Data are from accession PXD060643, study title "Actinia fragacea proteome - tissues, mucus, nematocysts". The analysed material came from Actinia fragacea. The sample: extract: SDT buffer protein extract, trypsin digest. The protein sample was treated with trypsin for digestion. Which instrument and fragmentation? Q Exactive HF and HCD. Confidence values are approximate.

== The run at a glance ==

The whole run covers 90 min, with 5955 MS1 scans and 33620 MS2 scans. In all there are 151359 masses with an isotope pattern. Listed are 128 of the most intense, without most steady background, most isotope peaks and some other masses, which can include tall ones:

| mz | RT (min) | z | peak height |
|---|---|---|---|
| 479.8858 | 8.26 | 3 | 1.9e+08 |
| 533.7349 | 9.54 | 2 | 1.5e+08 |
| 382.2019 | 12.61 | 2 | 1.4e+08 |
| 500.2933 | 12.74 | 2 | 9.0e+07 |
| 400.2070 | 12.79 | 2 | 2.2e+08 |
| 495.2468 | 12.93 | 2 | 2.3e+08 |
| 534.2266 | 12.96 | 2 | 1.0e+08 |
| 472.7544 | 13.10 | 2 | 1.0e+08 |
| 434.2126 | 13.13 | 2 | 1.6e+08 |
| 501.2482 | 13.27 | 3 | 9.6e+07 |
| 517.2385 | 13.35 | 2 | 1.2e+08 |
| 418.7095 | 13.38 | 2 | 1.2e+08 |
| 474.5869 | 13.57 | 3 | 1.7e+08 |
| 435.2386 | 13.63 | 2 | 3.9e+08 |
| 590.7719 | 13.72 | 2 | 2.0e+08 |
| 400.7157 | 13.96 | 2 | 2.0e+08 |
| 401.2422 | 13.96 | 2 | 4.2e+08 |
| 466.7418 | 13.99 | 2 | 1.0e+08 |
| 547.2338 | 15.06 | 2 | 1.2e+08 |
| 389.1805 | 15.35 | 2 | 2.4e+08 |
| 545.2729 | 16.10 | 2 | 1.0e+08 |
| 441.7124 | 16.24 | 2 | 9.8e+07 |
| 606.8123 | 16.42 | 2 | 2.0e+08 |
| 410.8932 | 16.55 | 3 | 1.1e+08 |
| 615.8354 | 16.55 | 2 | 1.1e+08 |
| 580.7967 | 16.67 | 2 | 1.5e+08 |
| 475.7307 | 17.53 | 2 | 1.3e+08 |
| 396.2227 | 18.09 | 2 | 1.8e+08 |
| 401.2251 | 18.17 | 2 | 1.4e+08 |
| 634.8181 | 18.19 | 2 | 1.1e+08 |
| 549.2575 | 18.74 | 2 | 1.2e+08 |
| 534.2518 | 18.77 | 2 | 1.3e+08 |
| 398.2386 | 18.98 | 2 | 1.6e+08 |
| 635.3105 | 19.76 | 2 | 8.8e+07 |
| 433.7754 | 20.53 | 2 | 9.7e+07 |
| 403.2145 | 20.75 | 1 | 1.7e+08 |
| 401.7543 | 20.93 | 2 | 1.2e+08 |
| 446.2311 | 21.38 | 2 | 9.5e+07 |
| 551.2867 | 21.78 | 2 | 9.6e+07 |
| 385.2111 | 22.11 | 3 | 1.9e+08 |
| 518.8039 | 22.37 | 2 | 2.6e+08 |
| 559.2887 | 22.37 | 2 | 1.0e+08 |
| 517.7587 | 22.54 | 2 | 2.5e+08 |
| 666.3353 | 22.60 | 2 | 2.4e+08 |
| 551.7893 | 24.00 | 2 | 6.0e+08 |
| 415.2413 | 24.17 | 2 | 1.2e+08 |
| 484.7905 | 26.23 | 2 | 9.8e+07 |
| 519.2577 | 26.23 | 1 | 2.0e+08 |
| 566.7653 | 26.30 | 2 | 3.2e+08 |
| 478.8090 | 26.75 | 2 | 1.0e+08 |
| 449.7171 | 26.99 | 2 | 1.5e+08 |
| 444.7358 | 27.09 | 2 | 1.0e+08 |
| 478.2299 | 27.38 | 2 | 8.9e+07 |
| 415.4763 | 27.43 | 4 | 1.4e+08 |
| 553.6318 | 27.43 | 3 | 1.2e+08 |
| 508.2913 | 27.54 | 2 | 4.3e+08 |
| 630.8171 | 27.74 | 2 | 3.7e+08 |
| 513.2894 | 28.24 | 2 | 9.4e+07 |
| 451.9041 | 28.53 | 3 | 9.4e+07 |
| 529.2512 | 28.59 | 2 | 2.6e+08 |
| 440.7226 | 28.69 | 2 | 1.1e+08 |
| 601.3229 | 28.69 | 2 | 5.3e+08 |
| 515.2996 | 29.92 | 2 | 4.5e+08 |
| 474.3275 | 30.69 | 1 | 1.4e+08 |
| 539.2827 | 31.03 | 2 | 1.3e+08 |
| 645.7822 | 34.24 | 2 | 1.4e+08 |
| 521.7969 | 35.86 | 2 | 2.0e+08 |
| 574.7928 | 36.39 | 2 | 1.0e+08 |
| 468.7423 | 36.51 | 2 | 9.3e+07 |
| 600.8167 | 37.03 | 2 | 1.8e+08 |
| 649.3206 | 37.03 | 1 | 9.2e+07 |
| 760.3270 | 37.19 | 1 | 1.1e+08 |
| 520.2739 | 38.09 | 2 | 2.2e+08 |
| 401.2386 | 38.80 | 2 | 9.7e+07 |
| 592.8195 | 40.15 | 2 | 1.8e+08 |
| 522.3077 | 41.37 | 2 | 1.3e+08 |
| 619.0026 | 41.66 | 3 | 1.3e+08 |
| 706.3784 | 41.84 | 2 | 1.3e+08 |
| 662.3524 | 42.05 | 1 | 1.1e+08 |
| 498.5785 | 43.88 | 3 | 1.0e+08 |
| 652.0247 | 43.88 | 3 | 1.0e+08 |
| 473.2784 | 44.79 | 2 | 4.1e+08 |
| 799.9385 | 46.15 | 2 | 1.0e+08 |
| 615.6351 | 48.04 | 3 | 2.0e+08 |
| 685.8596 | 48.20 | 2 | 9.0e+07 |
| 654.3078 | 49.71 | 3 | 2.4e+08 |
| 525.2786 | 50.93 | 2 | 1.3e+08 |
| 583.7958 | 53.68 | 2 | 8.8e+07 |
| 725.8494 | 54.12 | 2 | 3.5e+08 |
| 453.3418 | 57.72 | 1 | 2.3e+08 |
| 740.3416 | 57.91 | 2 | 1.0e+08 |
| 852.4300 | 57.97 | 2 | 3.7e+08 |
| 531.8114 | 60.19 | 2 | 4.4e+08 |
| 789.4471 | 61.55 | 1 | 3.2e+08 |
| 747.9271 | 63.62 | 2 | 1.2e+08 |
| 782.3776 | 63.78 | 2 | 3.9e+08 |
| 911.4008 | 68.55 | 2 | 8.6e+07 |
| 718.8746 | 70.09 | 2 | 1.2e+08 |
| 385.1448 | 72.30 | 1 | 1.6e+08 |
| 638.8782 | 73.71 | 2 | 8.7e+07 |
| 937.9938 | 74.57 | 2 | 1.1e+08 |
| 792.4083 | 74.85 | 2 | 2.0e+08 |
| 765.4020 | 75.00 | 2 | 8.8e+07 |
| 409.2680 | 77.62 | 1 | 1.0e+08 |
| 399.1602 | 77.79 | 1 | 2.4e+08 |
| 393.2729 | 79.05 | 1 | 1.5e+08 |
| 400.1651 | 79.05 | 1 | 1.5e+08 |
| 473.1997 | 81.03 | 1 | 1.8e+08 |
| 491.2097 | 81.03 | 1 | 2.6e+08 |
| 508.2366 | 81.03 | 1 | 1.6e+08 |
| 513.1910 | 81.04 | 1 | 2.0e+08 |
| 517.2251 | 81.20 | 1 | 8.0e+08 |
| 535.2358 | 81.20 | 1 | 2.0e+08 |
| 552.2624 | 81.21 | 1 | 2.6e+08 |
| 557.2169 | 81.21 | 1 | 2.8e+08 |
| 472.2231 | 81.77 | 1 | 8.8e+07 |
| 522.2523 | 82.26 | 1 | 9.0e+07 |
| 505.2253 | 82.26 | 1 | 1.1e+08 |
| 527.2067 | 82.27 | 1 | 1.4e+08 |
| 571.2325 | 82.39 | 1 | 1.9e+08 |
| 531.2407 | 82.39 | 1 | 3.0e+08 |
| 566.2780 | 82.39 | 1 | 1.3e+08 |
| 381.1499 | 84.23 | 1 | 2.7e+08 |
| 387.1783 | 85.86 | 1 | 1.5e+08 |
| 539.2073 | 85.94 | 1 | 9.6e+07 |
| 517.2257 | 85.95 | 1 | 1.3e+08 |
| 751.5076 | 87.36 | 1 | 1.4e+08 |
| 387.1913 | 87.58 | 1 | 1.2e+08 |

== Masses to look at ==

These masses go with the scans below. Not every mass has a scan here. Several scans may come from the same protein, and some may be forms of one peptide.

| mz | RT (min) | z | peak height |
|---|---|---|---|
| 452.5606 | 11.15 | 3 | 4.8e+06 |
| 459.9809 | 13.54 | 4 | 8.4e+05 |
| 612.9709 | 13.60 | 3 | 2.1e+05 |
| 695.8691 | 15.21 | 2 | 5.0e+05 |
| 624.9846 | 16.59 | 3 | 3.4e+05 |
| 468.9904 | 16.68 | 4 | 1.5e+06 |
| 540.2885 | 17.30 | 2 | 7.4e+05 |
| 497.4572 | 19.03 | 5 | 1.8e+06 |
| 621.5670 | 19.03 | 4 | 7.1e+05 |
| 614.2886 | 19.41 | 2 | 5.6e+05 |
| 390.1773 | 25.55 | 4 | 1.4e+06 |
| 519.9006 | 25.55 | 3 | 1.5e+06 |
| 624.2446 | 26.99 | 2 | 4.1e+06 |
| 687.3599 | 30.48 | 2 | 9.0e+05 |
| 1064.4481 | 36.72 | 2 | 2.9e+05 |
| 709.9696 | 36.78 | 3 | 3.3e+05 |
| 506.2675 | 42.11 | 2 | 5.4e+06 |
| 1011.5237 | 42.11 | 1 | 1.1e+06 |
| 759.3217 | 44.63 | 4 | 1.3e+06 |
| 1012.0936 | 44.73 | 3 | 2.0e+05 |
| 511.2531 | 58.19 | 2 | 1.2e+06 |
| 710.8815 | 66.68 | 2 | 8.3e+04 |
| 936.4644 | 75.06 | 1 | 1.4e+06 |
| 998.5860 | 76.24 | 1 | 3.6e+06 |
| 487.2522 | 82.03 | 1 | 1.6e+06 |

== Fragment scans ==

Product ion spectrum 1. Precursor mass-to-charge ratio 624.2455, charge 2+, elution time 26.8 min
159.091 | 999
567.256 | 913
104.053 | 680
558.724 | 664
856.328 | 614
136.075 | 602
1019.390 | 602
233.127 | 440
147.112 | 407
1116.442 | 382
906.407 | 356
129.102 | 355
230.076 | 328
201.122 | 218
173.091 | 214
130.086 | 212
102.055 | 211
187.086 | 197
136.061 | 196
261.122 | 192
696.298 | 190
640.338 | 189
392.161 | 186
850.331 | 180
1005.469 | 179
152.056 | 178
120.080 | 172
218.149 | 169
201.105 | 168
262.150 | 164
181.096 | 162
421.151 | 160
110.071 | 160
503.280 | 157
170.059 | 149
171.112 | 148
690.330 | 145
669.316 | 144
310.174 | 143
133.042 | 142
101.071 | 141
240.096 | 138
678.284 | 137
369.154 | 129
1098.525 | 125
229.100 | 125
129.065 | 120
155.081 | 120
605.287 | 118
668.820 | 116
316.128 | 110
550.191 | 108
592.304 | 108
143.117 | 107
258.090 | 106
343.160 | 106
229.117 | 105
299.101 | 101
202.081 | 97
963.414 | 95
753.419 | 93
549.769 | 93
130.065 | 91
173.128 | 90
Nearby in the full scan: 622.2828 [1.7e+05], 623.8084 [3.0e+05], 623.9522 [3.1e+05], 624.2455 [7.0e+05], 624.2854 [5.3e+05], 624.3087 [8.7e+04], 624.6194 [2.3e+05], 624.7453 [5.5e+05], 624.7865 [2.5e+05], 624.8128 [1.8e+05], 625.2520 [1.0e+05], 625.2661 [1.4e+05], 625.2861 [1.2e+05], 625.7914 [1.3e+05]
Peptide call: MPYC[Carbamidomethyl]EPC[Carbamidomethyl]YK
Confidence: 99%
Protein: PDZ and LIM domain protein 5-like isoform X2 (LOC116308055, A0A6P8J3P7, Actinia tenebrosa)
Explained peaks: imm(E) at 102.055; imm(M) at 104.053; y1-H2O at 129.102; y1-NH3 at 130.086; imm(C(cam)) at 133.042; imm(Y) at 136.075; y1 at 147.112; a2 at 201.105; b2 at 229.100; internal PY-CO at 233.127; internal PC[Carbamidomethyl] at 258.090; internal PY at 261.122; y2 at 310.174; b3 at 392.161; internal PYC[Carbamidomethyl] at 421.151; internal PYC[Carbamidomethyl]E at 550.191; y8 2+ at 558.724; y4 at 567.256; y5-H2O at 678.284; y5 at 696.298; y6 at 856.328; y7 at 1019.390; y8 at 1116.442

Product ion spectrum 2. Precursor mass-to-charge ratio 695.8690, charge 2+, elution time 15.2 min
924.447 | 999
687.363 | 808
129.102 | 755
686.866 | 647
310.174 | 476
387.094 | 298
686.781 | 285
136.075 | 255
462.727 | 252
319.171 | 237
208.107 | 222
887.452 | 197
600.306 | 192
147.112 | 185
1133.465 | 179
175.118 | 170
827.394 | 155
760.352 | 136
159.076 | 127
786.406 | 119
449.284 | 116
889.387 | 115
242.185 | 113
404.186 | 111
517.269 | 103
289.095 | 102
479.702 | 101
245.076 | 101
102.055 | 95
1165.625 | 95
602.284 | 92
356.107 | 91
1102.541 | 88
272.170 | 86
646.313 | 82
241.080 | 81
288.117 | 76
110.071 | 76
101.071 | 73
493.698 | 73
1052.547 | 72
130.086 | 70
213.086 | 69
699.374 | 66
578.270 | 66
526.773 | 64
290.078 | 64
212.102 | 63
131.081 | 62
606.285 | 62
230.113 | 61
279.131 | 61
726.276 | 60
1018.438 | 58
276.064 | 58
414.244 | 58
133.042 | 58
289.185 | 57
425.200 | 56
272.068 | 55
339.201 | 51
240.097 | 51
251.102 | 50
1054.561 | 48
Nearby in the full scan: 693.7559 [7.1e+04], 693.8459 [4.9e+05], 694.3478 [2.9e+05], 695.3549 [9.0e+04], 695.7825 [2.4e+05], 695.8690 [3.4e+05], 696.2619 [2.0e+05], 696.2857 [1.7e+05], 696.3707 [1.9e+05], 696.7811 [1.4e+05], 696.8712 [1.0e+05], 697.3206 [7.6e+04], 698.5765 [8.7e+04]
Peptide call: QPIKPPQPADGSR
Confidence: 90%
Protein: PDZ and LIM domain protein 5-like isoform X2 (LOC116308055, A0A6P8J3P7, Actinia tenebrosa)
Explained peaks: a1 at 101.071; y1 at 175.118; b2-H2O at 208.107; internal IK at 242.185; y3 at 319.171; b3 at 339.201; b4-H2O at 449.284; y9 2+ at 462.727; y10 2+ at 526.773; b12-NH3 2+ at 600.306; y6 at 602.284; internal PPQPAD at 606.285; precursor-H2O 2+ at 686.866; precursor-NH3 2+ at 687.363; y8 at 827.394; y9 at 924.447; y10 at 1052.547; b10-H2O at 1054.561; y11 at 1165.625

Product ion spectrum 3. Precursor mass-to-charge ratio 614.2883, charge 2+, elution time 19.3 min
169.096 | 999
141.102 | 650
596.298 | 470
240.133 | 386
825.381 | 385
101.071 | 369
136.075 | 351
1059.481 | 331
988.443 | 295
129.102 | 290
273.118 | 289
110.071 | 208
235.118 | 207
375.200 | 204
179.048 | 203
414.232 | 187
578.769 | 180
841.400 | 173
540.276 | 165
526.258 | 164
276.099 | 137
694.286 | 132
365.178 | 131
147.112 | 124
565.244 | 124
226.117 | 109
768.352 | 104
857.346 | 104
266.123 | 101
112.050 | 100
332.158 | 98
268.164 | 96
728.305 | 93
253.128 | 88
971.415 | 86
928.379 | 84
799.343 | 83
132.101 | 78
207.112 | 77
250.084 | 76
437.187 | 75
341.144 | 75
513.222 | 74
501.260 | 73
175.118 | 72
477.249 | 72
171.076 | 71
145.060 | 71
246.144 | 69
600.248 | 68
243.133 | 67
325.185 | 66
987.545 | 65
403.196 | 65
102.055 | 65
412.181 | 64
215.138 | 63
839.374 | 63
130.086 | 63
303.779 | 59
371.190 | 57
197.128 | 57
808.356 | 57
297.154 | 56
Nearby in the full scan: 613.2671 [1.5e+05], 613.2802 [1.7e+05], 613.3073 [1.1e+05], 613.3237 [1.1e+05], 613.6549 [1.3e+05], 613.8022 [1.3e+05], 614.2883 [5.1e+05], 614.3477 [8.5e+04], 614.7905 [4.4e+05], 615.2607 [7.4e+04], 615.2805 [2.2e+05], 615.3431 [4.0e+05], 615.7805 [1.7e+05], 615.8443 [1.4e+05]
Peptide call: APAYGGGQHQEI
Confidence: 99%
Protein: PDZ and LIM domain protein 5-like isoform X2 (LOC116308055, A0A6P8J3P7, Actinia tenebrosa)
Explained peaks: imm(Q) at 101.071; imm(E) at 102.055; imm(H) at 110.071; y1 at 132.101; imm(Y) at 136.075; a2 at 141.102; b2 at 169.096; b3 at 240.133; y2-H2O at 243.133; internal QH at 266.123; internal PAY at 332.158; y3-H2O at 371.190; a4 at 375.200; b4 at 403.196; y4 at 526.258; y11 2+ at 578.769; y8-NH3 at 808.356; y8 at 825.381; b9 at 839.374; y9-NH3 at 971.415; y9 at 988.443; y10 at 1059.481

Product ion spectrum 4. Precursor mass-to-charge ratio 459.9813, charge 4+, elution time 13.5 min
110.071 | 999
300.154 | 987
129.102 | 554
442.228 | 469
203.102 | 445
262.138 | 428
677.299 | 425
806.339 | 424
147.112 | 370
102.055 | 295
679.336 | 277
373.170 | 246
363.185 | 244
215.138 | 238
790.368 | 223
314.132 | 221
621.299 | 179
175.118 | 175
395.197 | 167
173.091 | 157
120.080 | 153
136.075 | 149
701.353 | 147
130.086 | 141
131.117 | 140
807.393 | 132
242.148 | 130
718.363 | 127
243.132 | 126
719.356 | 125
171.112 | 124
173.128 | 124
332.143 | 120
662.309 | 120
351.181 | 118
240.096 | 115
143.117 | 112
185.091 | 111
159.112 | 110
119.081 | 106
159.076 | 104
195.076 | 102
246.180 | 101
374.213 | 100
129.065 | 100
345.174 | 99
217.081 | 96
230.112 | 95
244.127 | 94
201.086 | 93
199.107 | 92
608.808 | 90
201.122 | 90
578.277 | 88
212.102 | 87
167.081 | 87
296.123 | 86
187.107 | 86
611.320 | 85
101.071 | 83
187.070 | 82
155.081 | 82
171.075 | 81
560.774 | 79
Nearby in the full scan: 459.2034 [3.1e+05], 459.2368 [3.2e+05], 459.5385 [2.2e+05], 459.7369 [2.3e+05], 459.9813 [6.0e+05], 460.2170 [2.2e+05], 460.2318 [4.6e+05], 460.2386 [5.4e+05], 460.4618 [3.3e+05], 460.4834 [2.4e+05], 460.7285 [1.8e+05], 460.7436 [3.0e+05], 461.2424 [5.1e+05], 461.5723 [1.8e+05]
Peptide call: TQRPQAPSVHNPSHPPS
Confidence: 85%
Protein: PDZ and LIM domain protein 5-like isoform X2 (LOC116308055, A0A6P8J3P7, Actinia tenebrosa)
Explained peaks: imm(Q) at 101.071; imm(H) at 110.071; y2-H2O at 185.091; y2 at 203.102; b2-H2O at 212.102; b2 at 230.112; y3 at 300.154; y11 2+ at 578.277; b11 2+ at 608.808; b5 at 611.320; y6 at 621.299

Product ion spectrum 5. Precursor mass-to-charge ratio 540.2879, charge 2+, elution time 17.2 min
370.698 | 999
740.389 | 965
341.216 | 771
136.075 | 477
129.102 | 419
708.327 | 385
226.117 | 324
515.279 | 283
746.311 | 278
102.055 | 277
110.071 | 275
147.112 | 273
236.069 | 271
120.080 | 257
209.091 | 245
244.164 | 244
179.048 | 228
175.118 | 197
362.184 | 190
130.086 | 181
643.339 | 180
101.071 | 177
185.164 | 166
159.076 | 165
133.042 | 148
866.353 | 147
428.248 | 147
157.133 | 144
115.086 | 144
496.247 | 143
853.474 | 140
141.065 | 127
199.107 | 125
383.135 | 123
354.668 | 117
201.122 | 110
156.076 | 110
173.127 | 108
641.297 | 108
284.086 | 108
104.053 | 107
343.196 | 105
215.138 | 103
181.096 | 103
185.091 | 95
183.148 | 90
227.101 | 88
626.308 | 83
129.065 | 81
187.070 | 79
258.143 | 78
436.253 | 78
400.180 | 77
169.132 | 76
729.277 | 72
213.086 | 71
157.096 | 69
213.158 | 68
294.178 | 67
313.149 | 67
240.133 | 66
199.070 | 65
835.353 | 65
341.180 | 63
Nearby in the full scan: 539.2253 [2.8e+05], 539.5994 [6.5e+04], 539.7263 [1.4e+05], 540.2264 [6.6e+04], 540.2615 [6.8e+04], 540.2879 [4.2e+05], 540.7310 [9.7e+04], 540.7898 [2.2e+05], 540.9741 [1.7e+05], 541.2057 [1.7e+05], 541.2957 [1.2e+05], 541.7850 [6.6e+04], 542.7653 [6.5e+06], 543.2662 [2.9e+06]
Peptide call: EPLPQSSPPK
Confidence: 99%
Protein: PDZ and LIM domain protein 5-like isoform X2 (LOC116308055, A0A6P8J3P7, Actinia tenebrosa)
Explained peaks: imm(Q) at 101.071; a1 at 102.055; y1-H2O at 129.102; y1-NH3 at 130.086; y1 at 147.112; internal SP-CO at 157.096; internal SP at 185.091; a2 at 199.107; b2-H2O at 209.091; internal PQ at 226.117; b2 at 227.101; y2 at 244.164; y5 2+ at 258.143; internal PQS at 313.149; y3 at 341.216; y7-NH3 2+ at 362.184; y7 2+ at 370.698; internal PQSS at 400.180; y4 at 428.248; internal PLPQ at 436.253; y5 at 515.279; y6-NH3 at 626.308; y6 at 643.339; y7 at 740.389; y8 at 853.474

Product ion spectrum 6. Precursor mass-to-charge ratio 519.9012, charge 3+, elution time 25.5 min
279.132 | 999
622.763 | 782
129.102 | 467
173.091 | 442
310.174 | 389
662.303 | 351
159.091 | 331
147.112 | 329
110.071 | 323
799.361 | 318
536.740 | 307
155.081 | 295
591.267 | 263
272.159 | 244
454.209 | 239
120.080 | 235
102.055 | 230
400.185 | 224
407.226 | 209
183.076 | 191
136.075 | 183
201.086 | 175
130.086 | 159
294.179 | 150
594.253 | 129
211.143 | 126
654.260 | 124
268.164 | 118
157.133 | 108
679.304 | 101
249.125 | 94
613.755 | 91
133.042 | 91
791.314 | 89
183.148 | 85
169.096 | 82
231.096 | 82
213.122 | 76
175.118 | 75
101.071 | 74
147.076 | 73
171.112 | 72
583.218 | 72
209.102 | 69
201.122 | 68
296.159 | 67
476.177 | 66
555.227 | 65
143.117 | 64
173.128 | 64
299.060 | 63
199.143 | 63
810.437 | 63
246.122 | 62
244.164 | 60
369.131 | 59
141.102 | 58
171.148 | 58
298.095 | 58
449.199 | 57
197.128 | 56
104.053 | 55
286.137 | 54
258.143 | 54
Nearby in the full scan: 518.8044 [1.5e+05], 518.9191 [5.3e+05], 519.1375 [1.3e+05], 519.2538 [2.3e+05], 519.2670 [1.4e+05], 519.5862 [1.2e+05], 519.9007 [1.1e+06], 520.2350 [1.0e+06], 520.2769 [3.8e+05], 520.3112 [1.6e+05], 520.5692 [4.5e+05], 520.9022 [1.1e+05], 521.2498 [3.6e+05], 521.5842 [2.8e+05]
Peptide call: EAIGDSWHAHC[Carbamidomethyl]FK
Confidence: 99%
Protein: PDZ and LIM domain protein 5-like isoform X2 (LOC116308055, A0A6P8J3P7, Actinia tenebrosa)
Explained peaks: a1 at 102.055; imm(H) at 110.071; imm(F) at 120.080; y1-H2O at 129.102; y1-NH3 at 130.086; imm(C(cam)) at 133.042; internal IG-CO at 143.117; y1 at 147.112; imm(W) at 159.091; internal IG at 171.112; a2 at 173.091; b2-H2O at 183.076; b2 at 201.086; internal HA at 209.102; internal IGD at 286.137; y2 at 294.179; b3-H2O at 296.159; internal HC[Carbamidomethyl] at 298.095; internal AHC[Carbamidomethyl] at 369.131; y6 2+ at 400.185; y3 at 454.209; y8 2+ at 536.740; y4 at 591.267; y9 2+ at 594.253; y10-H2O 2+ at 613.755; y10 2+ at 622.763; y5 at 662.303; y11 2+ at 679.304; y6 at 799.361

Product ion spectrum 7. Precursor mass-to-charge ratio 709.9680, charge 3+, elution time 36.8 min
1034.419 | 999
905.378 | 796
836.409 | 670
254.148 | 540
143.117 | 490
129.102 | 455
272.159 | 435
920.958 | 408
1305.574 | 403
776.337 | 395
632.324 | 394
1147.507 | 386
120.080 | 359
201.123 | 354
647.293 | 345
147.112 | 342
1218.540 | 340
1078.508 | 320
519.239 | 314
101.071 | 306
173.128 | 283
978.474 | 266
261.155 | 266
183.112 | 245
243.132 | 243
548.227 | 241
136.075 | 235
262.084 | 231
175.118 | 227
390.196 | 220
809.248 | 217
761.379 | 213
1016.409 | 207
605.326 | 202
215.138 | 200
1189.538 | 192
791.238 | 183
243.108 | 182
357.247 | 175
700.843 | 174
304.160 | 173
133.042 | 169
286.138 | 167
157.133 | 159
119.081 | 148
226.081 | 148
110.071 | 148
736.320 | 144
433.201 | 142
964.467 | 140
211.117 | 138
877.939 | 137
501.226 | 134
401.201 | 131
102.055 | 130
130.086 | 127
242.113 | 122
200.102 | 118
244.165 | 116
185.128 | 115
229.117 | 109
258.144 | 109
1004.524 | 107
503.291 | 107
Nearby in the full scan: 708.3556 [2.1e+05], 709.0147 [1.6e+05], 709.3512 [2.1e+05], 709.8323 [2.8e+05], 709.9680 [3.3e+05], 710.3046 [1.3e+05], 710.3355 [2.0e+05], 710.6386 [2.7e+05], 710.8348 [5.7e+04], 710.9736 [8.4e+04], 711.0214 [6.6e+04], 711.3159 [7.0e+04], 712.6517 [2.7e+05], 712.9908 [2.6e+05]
Peptide call: TC[Carbamidomethyl]AGC[Carbamidomethyl]GDSLQNQGFIEEGGK
Confidence: 99%
Protein: PDZ and LIM domain protein 5-like isoform X2 (LOC116308055, A0A6P8J3P7, Actinia tenebrosa)
Explained peaks: imm(Q) at 101.071; imm(E) at 102.055; imm(F) at 120.080; y1-H2O at 129.102; y1-NH3 at 130.086; imm(C(cam)) at 133.042; y1 at 147.112; y3 at 261.155; b2 at 262.084; y4 at 390.196; y5-H2O at 501.226; y5 at 519.239; y6 at 632.324; y7-H2O at 761.379; b8-H2O at 791.238; b8 at 809.248; y8 at 836.409; y9 at 964.467; y10 at 1078.508; y11-NH3 at 1189.538

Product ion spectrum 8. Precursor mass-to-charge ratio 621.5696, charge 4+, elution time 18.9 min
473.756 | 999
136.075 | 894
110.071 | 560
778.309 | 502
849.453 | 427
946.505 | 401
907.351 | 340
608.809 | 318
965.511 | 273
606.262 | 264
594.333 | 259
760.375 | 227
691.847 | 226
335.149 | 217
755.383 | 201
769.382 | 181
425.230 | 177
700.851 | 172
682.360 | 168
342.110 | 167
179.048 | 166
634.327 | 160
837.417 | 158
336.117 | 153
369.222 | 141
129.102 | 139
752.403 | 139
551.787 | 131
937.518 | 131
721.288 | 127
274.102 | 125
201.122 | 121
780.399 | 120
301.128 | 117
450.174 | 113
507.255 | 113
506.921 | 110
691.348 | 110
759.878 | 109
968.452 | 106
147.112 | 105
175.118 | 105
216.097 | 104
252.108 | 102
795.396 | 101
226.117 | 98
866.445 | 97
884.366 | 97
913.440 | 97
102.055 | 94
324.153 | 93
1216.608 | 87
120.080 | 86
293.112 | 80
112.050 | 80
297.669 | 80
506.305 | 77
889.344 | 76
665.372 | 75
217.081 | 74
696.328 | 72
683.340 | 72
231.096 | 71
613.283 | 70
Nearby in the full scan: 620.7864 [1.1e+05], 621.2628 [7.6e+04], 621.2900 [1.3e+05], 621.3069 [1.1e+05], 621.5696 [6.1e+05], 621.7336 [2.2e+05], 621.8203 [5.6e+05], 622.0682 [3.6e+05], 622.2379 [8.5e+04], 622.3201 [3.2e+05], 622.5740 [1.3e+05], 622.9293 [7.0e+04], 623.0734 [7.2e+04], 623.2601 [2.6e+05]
Compared with scan 4, this peptide measures about 646.35 Da heavier. Recurring here: scan 4's b11 2+. Moved by the same mass: that scan's y2 to 849.453 (y8 here), y3 to 946.505 (y9 here).
Peptide call: TQRPQAPSVHNPSHPPSAPQPPR
Confidence: 99%
Protein: PDZ and LIM domain protein 5-like isoform X2 (LOC116308055, A0A6P8J3P7, Actinia tenebrosa)
Explained peaks: imm(H) at 110.071; y1 at 175.118; internal PQ at 226.117; internal HN at 252.108; y5 2+ at 297.669; y3 at 369.222; y8 2+ at 425.230; y9 2+ at 473.756; y14 3+ at 506.921; y14 3+ iso1 at 507.255; b10 2+ at 551.787; y5 at 594.333; b11 2+ at 608.809; y12 2+ at 634.327; y6 at 665.372; b6 at 682.360; y13 2+ at 691.348; b13-H2O 2+ at 691.847; b13 2+ at 700.851; y7 at 752.403; y14 2+ at 759.878; b14-H2O 2+ at 760.375; b14 2+ at 769.382; y8 at 849.453; b8 at 866.445; a9 at 937.518; y9 at 946.505; b9 at 965.511; b11 at 1216.608

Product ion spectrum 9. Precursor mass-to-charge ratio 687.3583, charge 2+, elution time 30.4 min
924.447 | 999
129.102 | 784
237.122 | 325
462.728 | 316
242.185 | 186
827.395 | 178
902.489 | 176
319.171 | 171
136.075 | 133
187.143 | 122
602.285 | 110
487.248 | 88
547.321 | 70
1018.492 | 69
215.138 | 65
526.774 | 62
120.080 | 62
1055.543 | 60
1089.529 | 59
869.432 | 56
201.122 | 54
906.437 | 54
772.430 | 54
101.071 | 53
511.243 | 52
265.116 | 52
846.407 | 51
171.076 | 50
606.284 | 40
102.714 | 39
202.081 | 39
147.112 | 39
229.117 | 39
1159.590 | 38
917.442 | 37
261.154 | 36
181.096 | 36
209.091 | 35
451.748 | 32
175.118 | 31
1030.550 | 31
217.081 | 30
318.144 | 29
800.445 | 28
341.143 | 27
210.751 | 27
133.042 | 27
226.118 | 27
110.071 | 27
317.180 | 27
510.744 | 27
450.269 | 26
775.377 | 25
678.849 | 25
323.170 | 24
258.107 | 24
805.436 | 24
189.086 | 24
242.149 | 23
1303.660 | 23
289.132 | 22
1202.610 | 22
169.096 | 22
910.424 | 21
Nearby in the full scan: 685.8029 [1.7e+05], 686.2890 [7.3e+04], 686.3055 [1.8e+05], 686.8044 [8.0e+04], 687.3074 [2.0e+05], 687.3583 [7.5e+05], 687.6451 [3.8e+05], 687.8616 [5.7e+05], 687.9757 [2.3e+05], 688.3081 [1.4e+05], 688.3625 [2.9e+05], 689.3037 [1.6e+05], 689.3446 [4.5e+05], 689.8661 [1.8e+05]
Relative to scan 2, this peptide measures about 17.02 Da lighter. Shared peaks include that scan's y1, y3, y6, y8, y9, y9 2+ and y10 2+.
Peptide call: Q[Ammonia-loss]PIKPPQPADGSR
Confidence: 60%
Protein: PDZ and LIM domain protein 5-like isoform X2 (LOC116308055, A0A6P8J3P7, Actinia tenebrosa), if the peptide is right
Explained peaks: imm(Q) at 101.071; internal PA at 169.096; y1 at 175.118; a2 at 181.096; b2 at 209.091; internal PQ at 226.118; internal IK at 242.185; y3 at 319.171; internal PPQ at 323.170; internal PADG at 341.143; b4 at 450.269; y9 2+ at 462.728; y10 2+ at 526.774; b5 at 547.321; y6 at 602.285; internal PPQPAD at 606.284; precursor-NH3 2+ at 678.849; b7 at 772.430; y8 at 827.395; y9-H2O at 906.437; y9 at 924.447; b10 at 1055.543

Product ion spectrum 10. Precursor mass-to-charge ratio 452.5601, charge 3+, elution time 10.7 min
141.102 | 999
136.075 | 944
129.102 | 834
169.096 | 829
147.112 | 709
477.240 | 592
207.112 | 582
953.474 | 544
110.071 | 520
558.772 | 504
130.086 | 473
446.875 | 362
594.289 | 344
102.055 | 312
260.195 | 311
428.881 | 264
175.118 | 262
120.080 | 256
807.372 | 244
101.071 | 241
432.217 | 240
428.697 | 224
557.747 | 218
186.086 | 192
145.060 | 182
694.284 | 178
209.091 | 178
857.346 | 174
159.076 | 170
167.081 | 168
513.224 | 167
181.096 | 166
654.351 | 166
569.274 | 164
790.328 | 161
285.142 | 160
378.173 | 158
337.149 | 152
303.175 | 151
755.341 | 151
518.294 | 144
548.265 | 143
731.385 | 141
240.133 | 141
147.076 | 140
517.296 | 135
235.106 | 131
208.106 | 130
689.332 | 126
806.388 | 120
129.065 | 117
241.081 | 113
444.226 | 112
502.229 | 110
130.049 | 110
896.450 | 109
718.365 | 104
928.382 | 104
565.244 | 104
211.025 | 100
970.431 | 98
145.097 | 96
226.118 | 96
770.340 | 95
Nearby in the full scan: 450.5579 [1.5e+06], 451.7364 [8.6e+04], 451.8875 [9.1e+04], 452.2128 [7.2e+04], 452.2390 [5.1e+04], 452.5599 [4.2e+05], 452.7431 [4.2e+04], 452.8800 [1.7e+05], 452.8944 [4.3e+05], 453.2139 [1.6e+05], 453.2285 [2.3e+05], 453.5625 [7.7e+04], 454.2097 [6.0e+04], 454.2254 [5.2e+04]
Compared with scan 3, the neutral mass is about 128.10 Da heavier. The peaks in common include that scan's b2 and b3. Shifted by that mass: that scan's y1 to 260.195 (y2 here), y4 to 654.351 (y5 here), y8 to 953.474 (y9 here).
Peptide call: APAYGGGQHQEIK
Confidence: 99%
Protein: PDZ and LIM domain protein 5-like isoform X2 (LOC116308055, A0A6P8J3P7, Actinia tenebrosa)
Explained peaks: imm(Q) at 101.071; imm(E) at 102.055; imm(H) at 110.071; y1-H2O at 129.102; y1-NH3 at 130.086; imm(Y) at 136.075; a2 at 141.102; y1 at 147.112; b2 at 169.096; internal GQ at 186.086; internal AY-CO at 207.112; internal AY at 235.106; b3 at 240.133; y2 at 260.195; y12 3+ at 428.881; y9 2+ at 477.240; y4 at 517.296; y10 2+ at 558.772; y11 2+ at 594.289; y5 at 654.351; y8 at 896.450; y9 at 953.474

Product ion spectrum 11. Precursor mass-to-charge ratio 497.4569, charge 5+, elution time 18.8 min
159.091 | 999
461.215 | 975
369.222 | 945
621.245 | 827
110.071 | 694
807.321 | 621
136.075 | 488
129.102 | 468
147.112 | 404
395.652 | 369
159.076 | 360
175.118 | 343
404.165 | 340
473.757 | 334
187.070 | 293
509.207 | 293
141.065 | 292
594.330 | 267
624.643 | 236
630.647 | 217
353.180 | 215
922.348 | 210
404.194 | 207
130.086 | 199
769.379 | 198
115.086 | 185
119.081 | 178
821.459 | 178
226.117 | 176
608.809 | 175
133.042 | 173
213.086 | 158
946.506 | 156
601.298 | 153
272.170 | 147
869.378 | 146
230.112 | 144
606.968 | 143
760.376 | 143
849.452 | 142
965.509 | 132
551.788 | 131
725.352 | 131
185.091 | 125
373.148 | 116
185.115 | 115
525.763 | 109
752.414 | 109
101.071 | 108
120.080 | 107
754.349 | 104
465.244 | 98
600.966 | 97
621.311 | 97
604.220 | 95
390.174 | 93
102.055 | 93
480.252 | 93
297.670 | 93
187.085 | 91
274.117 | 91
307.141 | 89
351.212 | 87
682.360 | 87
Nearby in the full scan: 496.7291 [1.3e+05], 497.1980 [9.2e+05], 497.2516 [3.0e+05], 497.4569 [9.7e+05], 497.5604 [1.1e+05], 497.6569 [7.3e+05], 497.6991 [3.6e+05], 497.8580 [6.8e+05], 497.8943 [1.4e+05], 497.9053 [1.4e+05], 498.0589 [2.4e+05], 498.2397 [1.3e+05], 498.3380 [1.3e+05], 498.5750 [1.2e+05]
Same neutral mass as scan 8, in a different charge state and at about the same time. Recurring here: that scan's b14 2+, y1, y3, y5, y5 2+, y8, y9 and y9 2+.
Peptide call: TQRPQAPSVHNPSHPPSAPQPPR
Confidence: 99%
Protein: PDZ and LIM domain protein 5-like isoform X2 (LOC116308055, A0A6P8J3P7, Actinia tenebrosa)
Explained peaks: imm(Q) at 101.071; imm(H) at 110.071; y1 at 175.118; y3 2+ at 185.115; b2-NH3 at 213.086; b2 at 230.112; y2 at 272.170; y5 2+ at 297.670; y3-H2O at 351.212; internal PPSA at 353.180; y3 at 369.222; y9-NH3 2+ at 465.244; y9 2+ at 473.757; y4-NH3 at 480.252; b10 2+ at 551.788; y5 at 594.330; b17 3+ at 606.968; b11 2+ at 608.809; b18 3+ at 630.647; b6 at 682.360; b14-H2O 2+ at 760.376; b14 2+ at 769.379; y8 at 849.452; y9 at 946.506; b9 at 965.509

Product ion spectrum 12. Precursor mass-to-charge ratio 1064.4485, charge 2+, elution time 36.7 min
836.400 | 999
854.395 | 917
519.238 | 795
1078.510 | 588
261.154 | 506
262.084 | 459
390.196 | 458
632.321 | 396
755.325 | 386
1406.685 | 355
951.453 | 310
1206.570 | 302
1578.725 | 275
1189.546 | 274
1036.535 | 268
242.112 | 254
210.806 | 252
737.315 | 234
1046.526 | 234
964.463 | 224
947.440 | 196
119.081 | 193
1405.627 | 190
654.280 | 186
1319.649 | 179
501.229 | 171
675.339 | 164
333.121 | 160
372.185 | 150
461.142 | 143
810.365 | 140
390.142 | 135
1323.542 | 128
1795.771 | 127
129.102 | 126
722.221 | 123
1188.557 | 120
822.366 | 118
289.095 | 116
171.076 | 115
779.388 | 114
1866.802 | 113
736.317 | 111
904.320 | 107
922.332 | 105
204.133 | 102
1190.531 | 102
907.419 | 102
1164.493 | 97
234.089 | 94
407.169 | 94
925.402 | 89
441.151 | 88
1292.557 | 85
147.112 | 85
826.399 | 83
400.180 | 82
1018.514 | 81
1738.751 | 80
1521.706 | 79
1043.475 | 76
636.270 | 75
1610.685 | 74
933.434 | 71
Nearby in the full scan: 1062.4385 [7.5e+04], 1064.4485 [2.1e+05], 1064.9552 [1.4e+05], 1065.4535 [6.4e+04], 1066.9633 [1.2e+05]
Same neutral mass as scan 7, in a different charge state and at about the same time. Shared peaks include that scan's b2, y1, y3, y4, y5, y6, y9 and y10.
Peptide call: TC[Carbamidomethyl]AGC[Carbamidomethyl]GDSLQNQGFIEEGGK
Confidence: 99%
Protein: PDZ and LIM domain protein 5-like isoform X2 (LOC116308055, A0A6P8J3P7, Actinia tenebrosa)
Explained peaks: y1-H2O at 129.102; y1 at 147.112; y2 at 204.133; a2 at 234.089; y3 at 261.154; b2 at 262.084; internal C[Carbamidomethyl]AG at 289.095; b3 at 333.121; y4-H2O at 372.185; b4 at 390.142; y4 at 390.196; y5-H2O at 501.229; y5 at 519.238; y6 at 632.321; b7 at 722.221; y7 at 779.388; b9-H2O at 904.320; b9 at 922.332; y18-NH3 2+ at 925.402; y9-NH3 at 947.440; y9 at 964.463; y10 at 1078.510; y11-H2O at 1188.557; y11-NH3 at 1189.546; y11 at 1206.570; y12 at 1319.649; y13 at 1406.685; y14 at 1521.706; y15 at 1578.725; y16 at 1738.751; y17 at 1795.771; y18 at 1866.802

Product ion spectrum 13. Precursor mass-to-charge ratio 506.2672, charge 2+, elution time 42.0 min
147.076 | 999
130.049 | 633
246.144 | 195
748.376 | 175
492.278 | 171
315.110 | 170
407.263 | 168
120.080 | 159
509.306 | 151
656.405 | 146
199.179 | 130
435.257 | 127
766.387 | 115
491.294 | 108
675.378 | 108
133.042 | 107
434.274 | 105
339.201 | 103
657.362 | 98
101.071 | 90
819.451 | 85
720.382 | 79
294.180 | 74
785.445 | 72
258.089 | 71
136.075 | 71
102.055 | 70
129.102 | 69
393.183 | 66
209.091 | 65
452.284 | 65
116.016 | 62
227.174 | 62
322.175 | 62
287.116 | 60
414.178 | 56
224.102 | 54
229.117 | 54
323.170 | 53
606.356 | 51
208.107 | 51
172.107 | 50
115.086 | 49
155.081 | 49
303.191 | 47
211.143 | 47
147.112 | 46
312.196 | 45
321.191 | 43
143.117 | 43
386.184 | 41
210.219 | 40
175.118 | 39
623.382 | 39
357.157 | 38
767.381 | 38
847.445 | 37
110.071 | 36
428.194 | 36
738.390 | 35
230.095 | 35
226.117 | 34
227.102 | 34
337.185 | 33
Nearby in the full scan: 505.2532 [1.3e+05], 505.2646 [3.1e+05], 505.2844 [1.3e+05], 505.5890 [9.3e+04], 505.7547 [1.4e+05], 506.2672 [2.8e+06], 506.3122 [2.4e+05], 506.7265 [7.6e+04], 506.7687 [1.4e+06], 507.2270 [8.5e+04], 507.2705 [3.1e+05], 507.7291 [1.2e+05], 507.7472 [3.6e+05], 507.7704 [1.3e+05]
Peptide call: QPIIGPC[Carbamidomethyl]VQ
Confidence: 99%
Protein: PDZ and LIM domain protein 5-like isoform X2 (LOC116308055, A0A6P8J3P7, Actinia tenebrosa)
Explained peaks: a1 at 101.071; y1-NH3 at 130.049; imm(C(cam)) at 133.042; y1 at 147.076; internal GP at 155.081; internal II-CO at 199.179; b2-H2O at 208.107; b2-NH3 at 209.091; internal PI at 211.143; b2 at 226.117; internal II at 227.174; y2-NH3 at 229.117; internal PC[Carbamidomethyl]-CO at 230.095; y2 at 246.144; internal PC[Carbamidomethyl] at 258.089; internal GPC[Carbamidomethyl] at 315.110; b3-H2O at 321.191; b3-NH3 at 322.175; b3 at 339.201; internal PC[Carbamidomethyl]V at 357.157; internal GPC[Carbamidomethyl]V at 414.178; internal IGPC[Carbamidomethyl] at 428.194; b4-H2O at 434.274; b4-NH3 at 435.257; b4 at 452.284; b5-H2O at 491.294; b5-NH3 at 492.278; b5 at 509.306; b6 at 606.356; a7 at 738.390; b7-H2O at 748.376; b7 at 766.387; b8-H2O at 847.445

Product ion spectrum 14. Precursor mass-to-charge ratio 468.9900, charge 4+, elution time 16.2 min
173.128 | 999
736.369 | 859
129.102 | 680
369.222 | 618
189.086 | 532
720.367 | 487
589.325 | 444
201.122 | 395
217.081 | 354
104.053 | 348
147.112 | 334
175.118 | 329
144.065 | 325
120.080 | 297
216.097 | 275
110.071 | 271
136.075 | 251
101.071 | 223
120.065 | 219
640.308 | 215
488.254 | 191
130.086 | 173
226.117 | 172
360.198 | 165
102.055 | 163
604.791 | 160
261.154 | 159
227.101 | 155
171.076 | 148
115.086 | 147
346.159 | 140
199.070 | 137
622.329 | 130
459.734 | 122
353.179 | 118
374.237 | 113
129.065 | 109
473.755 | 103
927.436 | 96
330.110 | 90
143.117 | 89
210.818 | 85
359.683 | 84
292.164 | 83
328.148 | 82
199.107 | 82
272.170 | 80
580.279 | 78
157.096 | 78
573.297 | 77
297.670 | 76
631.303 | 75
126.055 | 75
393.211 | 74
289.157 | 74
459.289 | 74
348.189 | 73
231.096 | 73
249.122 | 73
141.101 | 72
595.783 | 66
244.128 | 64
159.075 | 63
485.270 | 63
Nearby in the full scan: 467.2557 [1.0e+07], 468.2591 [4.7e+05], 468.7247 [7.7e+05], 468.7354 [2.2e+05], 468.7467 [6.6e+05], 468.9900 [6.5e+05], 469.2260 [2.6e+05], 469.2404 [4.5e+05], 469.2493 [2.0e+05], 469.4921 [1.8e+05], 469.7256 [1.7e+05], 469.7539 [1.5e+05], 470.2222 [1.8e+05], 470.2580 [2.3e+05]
Compared with scan 11, the neutral mass is about 610.32 Da lighter. The peaks in common include scan 11's y1, y2, y3, y5 2+ and y9 2+.
Peptide call: APSVHNPSHPPSAPQPPR
Confidence: 85%
Protein: PDZ and LIM domain protein 5-like isoform X2 (LOC116308055, A0A6P8J3P7, Actinia tenebrosa)
Explained peaks: imm(Q) at 101.071; imm(H) at 110.071; a2 at 141.101; y1 at 175.118; y2 at 272.170; y5-NH3 2+ at 289.157; y5 2+ at 297.670; y3 at 369.222; y9 2+ at 473.755; b12-H2O 2+ at 595.783; b12 2+ at 604.791; b13-H2O 2+ at 631.303; b13 2+ at 640.308; b9 at 927.436

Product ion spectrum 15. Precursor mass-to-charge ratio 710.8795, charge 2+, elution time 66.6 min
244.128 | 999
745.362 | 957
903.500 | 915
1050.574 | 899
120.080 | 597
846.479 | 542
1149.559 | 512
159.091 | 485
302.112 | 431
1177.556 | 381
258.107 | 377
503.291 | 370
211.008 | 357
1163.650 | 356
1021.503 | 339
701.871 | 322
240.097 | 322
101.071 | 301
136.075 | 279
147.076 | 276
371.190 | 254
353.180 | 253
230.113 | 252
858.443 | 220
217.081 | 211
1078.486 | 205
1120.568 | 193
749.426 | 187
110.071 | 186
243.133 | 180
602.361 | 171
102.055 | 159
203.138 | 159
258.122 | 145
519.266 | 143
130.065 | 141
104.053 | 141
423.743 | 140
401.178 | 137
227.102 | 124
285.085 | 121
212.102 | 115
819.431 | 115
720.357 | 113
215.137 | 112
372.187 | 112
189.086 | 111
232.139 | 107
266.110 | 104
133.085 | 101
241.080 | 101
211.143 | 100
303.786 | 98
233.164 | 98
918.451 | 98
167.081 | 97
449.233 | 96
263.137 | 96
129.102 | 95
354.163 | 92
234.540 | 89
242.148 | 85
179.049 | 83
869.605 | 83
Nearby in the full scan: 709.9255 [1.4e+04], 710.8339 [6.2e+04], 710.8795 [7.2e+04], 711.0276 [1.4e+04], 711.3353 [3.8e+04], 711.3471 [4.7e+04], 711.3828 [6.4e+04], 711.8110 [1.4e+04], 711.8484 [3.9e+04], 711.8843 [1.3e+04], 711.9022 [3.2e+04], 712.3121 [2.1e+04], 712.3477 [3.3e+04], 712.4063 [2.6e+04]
Peptide call: QEIFGPFVSAIGR
Confidence: 99%
Protein: PDZ and LIM domain protein 5-like isoform X2 (LOC116308055, A0A6P8J3P7, Actinia tenebrosa)
Explained peaks: a1 at 101.071; imm(E) at 102.055; imm(F) at 120.080; internal EI-CO at 215.137; a2 at 230.113; y2 at 232.139; b2-H2O at 240.097; b2-NH3 at 241.080; internal AIG at 242.148; internal EI at 243.133; b2 at 258.107; b3-H2O at 353.180; b3-NH3 at 354.163; b3 at 371.190; y8 2+ at 423.743; y5 at 503.291; y6 at 602.361; precursor-H2O 2+ at 701.871; y7 at 749.426; y8 at 846.479; y9 at 903.500; y10 at 1050.574; y11 at 1163.650

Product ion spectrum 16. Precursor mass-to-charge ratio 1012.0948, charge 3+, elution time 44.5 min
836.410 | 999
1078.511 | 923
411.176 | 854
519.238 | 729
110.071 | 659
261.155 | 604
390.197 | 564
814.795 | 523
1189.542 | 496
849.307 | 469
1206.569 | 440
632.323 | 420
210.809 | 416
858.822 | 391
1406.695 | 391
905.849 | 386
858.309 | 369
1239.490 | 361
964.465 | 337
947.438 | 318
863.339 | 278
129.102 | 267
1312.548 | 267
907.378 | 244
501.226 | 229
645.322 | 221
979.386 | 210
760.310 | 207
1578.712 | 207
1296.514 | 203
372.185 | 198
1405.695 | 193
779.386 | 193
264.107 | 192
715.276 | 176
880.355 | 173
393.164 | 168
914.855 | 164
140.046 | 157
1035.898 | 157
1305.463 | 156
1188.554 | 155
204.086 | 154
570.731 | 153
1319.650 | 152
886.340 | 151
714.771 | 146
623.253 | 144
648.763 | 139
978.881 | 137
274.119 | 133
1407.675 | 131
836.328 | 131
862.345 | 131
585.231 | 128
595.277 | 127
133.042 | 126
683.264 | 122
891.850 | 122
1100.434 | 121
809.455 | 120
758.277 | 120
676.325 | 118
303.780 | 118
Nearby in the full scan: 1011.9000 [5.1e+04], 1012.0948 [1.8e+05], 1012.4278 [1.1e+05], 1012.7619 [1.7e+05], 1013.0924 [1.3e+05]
Compared with scan 12, the neutral mass is about 906.38 Da heavier. Shared peaks include scan 12's y6, y7, y9, y10, y11, y12, y13 and y15. Moved by the same mass: scan 12's b3 to 1239.490 (b10 here), b4 to 1296.514 (b11 here).
Peptide call: SWHPDHFTC[Carbamidomethyl]AGC[Carbamidomethyl]GDSLQNQGFIEEGGK
Confidence: 99%
Protein: PDZ and LIM domain protein 5-like isoform X2 (LOC116308055, A0A6P8J3P7, Actinia tenebrosa)
Explained peaks: imm(H) at 110.071; y1-H2O at 129.102; imm(C(cam)) at 133.042; y3 at 261.155; b2 at 274.119; y4-H2O at 372.185; y4 at 390.197; b3-H2O at 393.164; b3 at 411.176; y5-H2O at 501.226; y5 at 519.238; y11-NH3 2+ at 595.277; b5 at 623.253; y6 at 632.323; b11 2+ at 648.763; b6 at 760.310; y7 at 779.386; b14 2+ at 814.795; y8 at 836.410; b15-H2O 2+ at 849.307; b15 2+ at 858.309; b16-H2O 2+ at 905.849; b7 at 907.378; b16 2+ at 914.855; y9-NH3 at 947.438; y9 at 964.465; b17 2+ at 978.881; b17 2+ iso1 at 979.386; b18 2+ at 1035.898; y10 at 1078.511; y11-H2O at 1188.554; y11-NH3 at 1189.542; y11 at 1206.569; b10 at 1239.490; b11 at 1296.514; y24 2+ at 1312.548; y12 at 1319.650; y13 at 1406.695; y15 at 1578.712

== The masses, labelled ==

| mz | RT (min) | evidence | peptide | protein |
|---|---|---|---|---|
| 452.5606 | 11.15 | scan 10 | APAYGGGQHQEIK | PDZ and LIM domain protein 5-like isoform X2 (A0A6P8J3P7) |
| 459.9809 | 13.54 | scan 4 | TQRPQAPSVHNPSHPPS | PDZ and LIM domain protein 5-like isoform X2 (A0A6P8J3P7) |
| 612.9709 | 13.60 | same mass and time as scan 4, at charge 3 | TQRPQAPSVHNPSHPPS | PDZ and LIM domain protein 5-like isoform X2 (A0A6P8J3P7) |
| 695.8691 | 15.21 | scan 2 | QPIKPPQPADGSR | PDZ and LIM domain protein 5-like isoform X2 (A0A6P8J3P7) |
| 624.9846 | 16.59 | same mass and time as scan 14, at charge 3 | APSVHNPSHPPSAPQPPR | PDZ and LIM domain protein 5-like isoform X2 (A0A6P8J3P7) |
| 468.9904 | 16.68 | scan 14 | APSVHNPSHPPSAPQPPR | PDZ and LIM domain protein 5-like isoform X2 (A0A6P8J3P7) |
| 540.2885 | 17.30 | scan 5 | EPLPQSSPPK | PDZ and LIM domain protein 5-like isoform X2 (A0A6P8J3P7) |
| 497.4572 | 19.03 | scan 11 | TQRPQAPSVHNPSHPPSAPQPPR | PDZ and LIM domain protein 5-like isoform X2 (A0A6P8J3P7) |
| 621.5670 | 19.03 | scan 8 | TQRPQAPSVHNPSHPPSAPQPPR | PDZ and LIM domain protein 5-like isoform X2 (A0A6P8J3P7) |
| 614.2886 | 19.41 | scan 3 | APAYGGGQHQEI | PDZ and LIM domain protein 5-like isoform X2 (A0A6P8J3P7) |
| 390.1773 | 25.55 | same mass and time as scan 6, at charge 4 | EAIGDSWHAHC[Carbamidomethyl]FK | PDZ and LIM domain protein 5-like isoform X2 (A0A6P8J3P7) |
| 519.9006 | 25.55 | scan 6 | EAIGDSWHAHC[Carbamidomethyl]FK | PDZ and LIM domain protein 5-like isoform X2 (A0A6P8J3P7) |
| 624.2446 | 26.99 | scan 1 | MPYC[Carbamidomethyl]EPC[Carbamidomethyl]YK | PDZ and LIM domain protein 5-like isoform X2 (A0A6P8J3P7) |
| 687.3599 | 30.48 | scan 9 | Q[Ammonia-loss]PIKPPQPADGSR (uncertain) | PDZ and LIM domain protein 5-like isoform X2 (A0A6P8J3P7), if the peptide is right |
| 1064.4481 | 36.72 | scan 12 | TC[Carbamidomethyl]AGC[Carbamidomethyl]GDSLQNQGFIEEGGK | PDZ and LIM domain protein 5-like isoform X2 (A0A6P8J3P7) |
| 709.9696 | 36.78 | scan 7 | TC[Carbamidomethyl]AGC[Carbamidomethyl]GDSLQNQGFIEEGGK | PDZ and LIM domain protein 5-like isoform X2 (A0A6P8J3P7) |
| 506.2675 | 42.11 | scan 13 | QPIIGPC[Carbamidomethyl]VQ | PDZ and LIM domain protein 5-like isoform X2 (A0A6P8J3P7) |
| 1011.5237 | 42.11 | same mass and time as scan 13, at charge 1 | QPIIGPC[Carbamidomethyl]VQ | PDZ and LIM domain protein 5-like isoform X2 (A0A6P8J3P7) |
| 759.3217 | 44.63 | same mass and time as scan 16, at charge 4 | SWHPDHFTC[Carbamidomethyl]AGC[Carbamidomethyl]GDSLQNQGFIEEGGK | PDZ and LIM domain protein 5-like isoform X2 (A0A6P8J3P7) |
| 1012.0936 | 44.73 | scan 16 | SWHPDHFTC[Carbamidomethyl]AGC[Carbamidomethyl]GDSLQNQGFIEEGGK | PDZ and LIM domain protein 5-like isoform X2 (A0A6P8J3P7) |
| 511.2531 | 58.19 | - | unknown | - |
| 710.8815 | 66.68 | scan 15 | QEIFGPFVSAIGR | PDZ and LIM domain protein 5-like isoform X2 (A0A6P8J3P7) |
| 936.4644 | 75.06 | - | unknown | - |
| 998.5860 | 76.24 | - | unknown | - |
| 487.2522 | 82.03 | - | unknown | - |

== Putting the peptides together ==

- Scans 1, 2, 3, 4, 5, 6, 7, 8, 10, 11, 12, 13, 14, 15 and 16: 13 peptides of PDZ and LIM domain protein 5-like isoform X2 (LOC116308055, A0A6P8J3P7, Actinia tenebrosa). These scans cover residues 348-357, 360-395, 397-409, 418-457, 477-485, 516-524 and 546-558 of its 586 residues. Scan 9 may belong here too.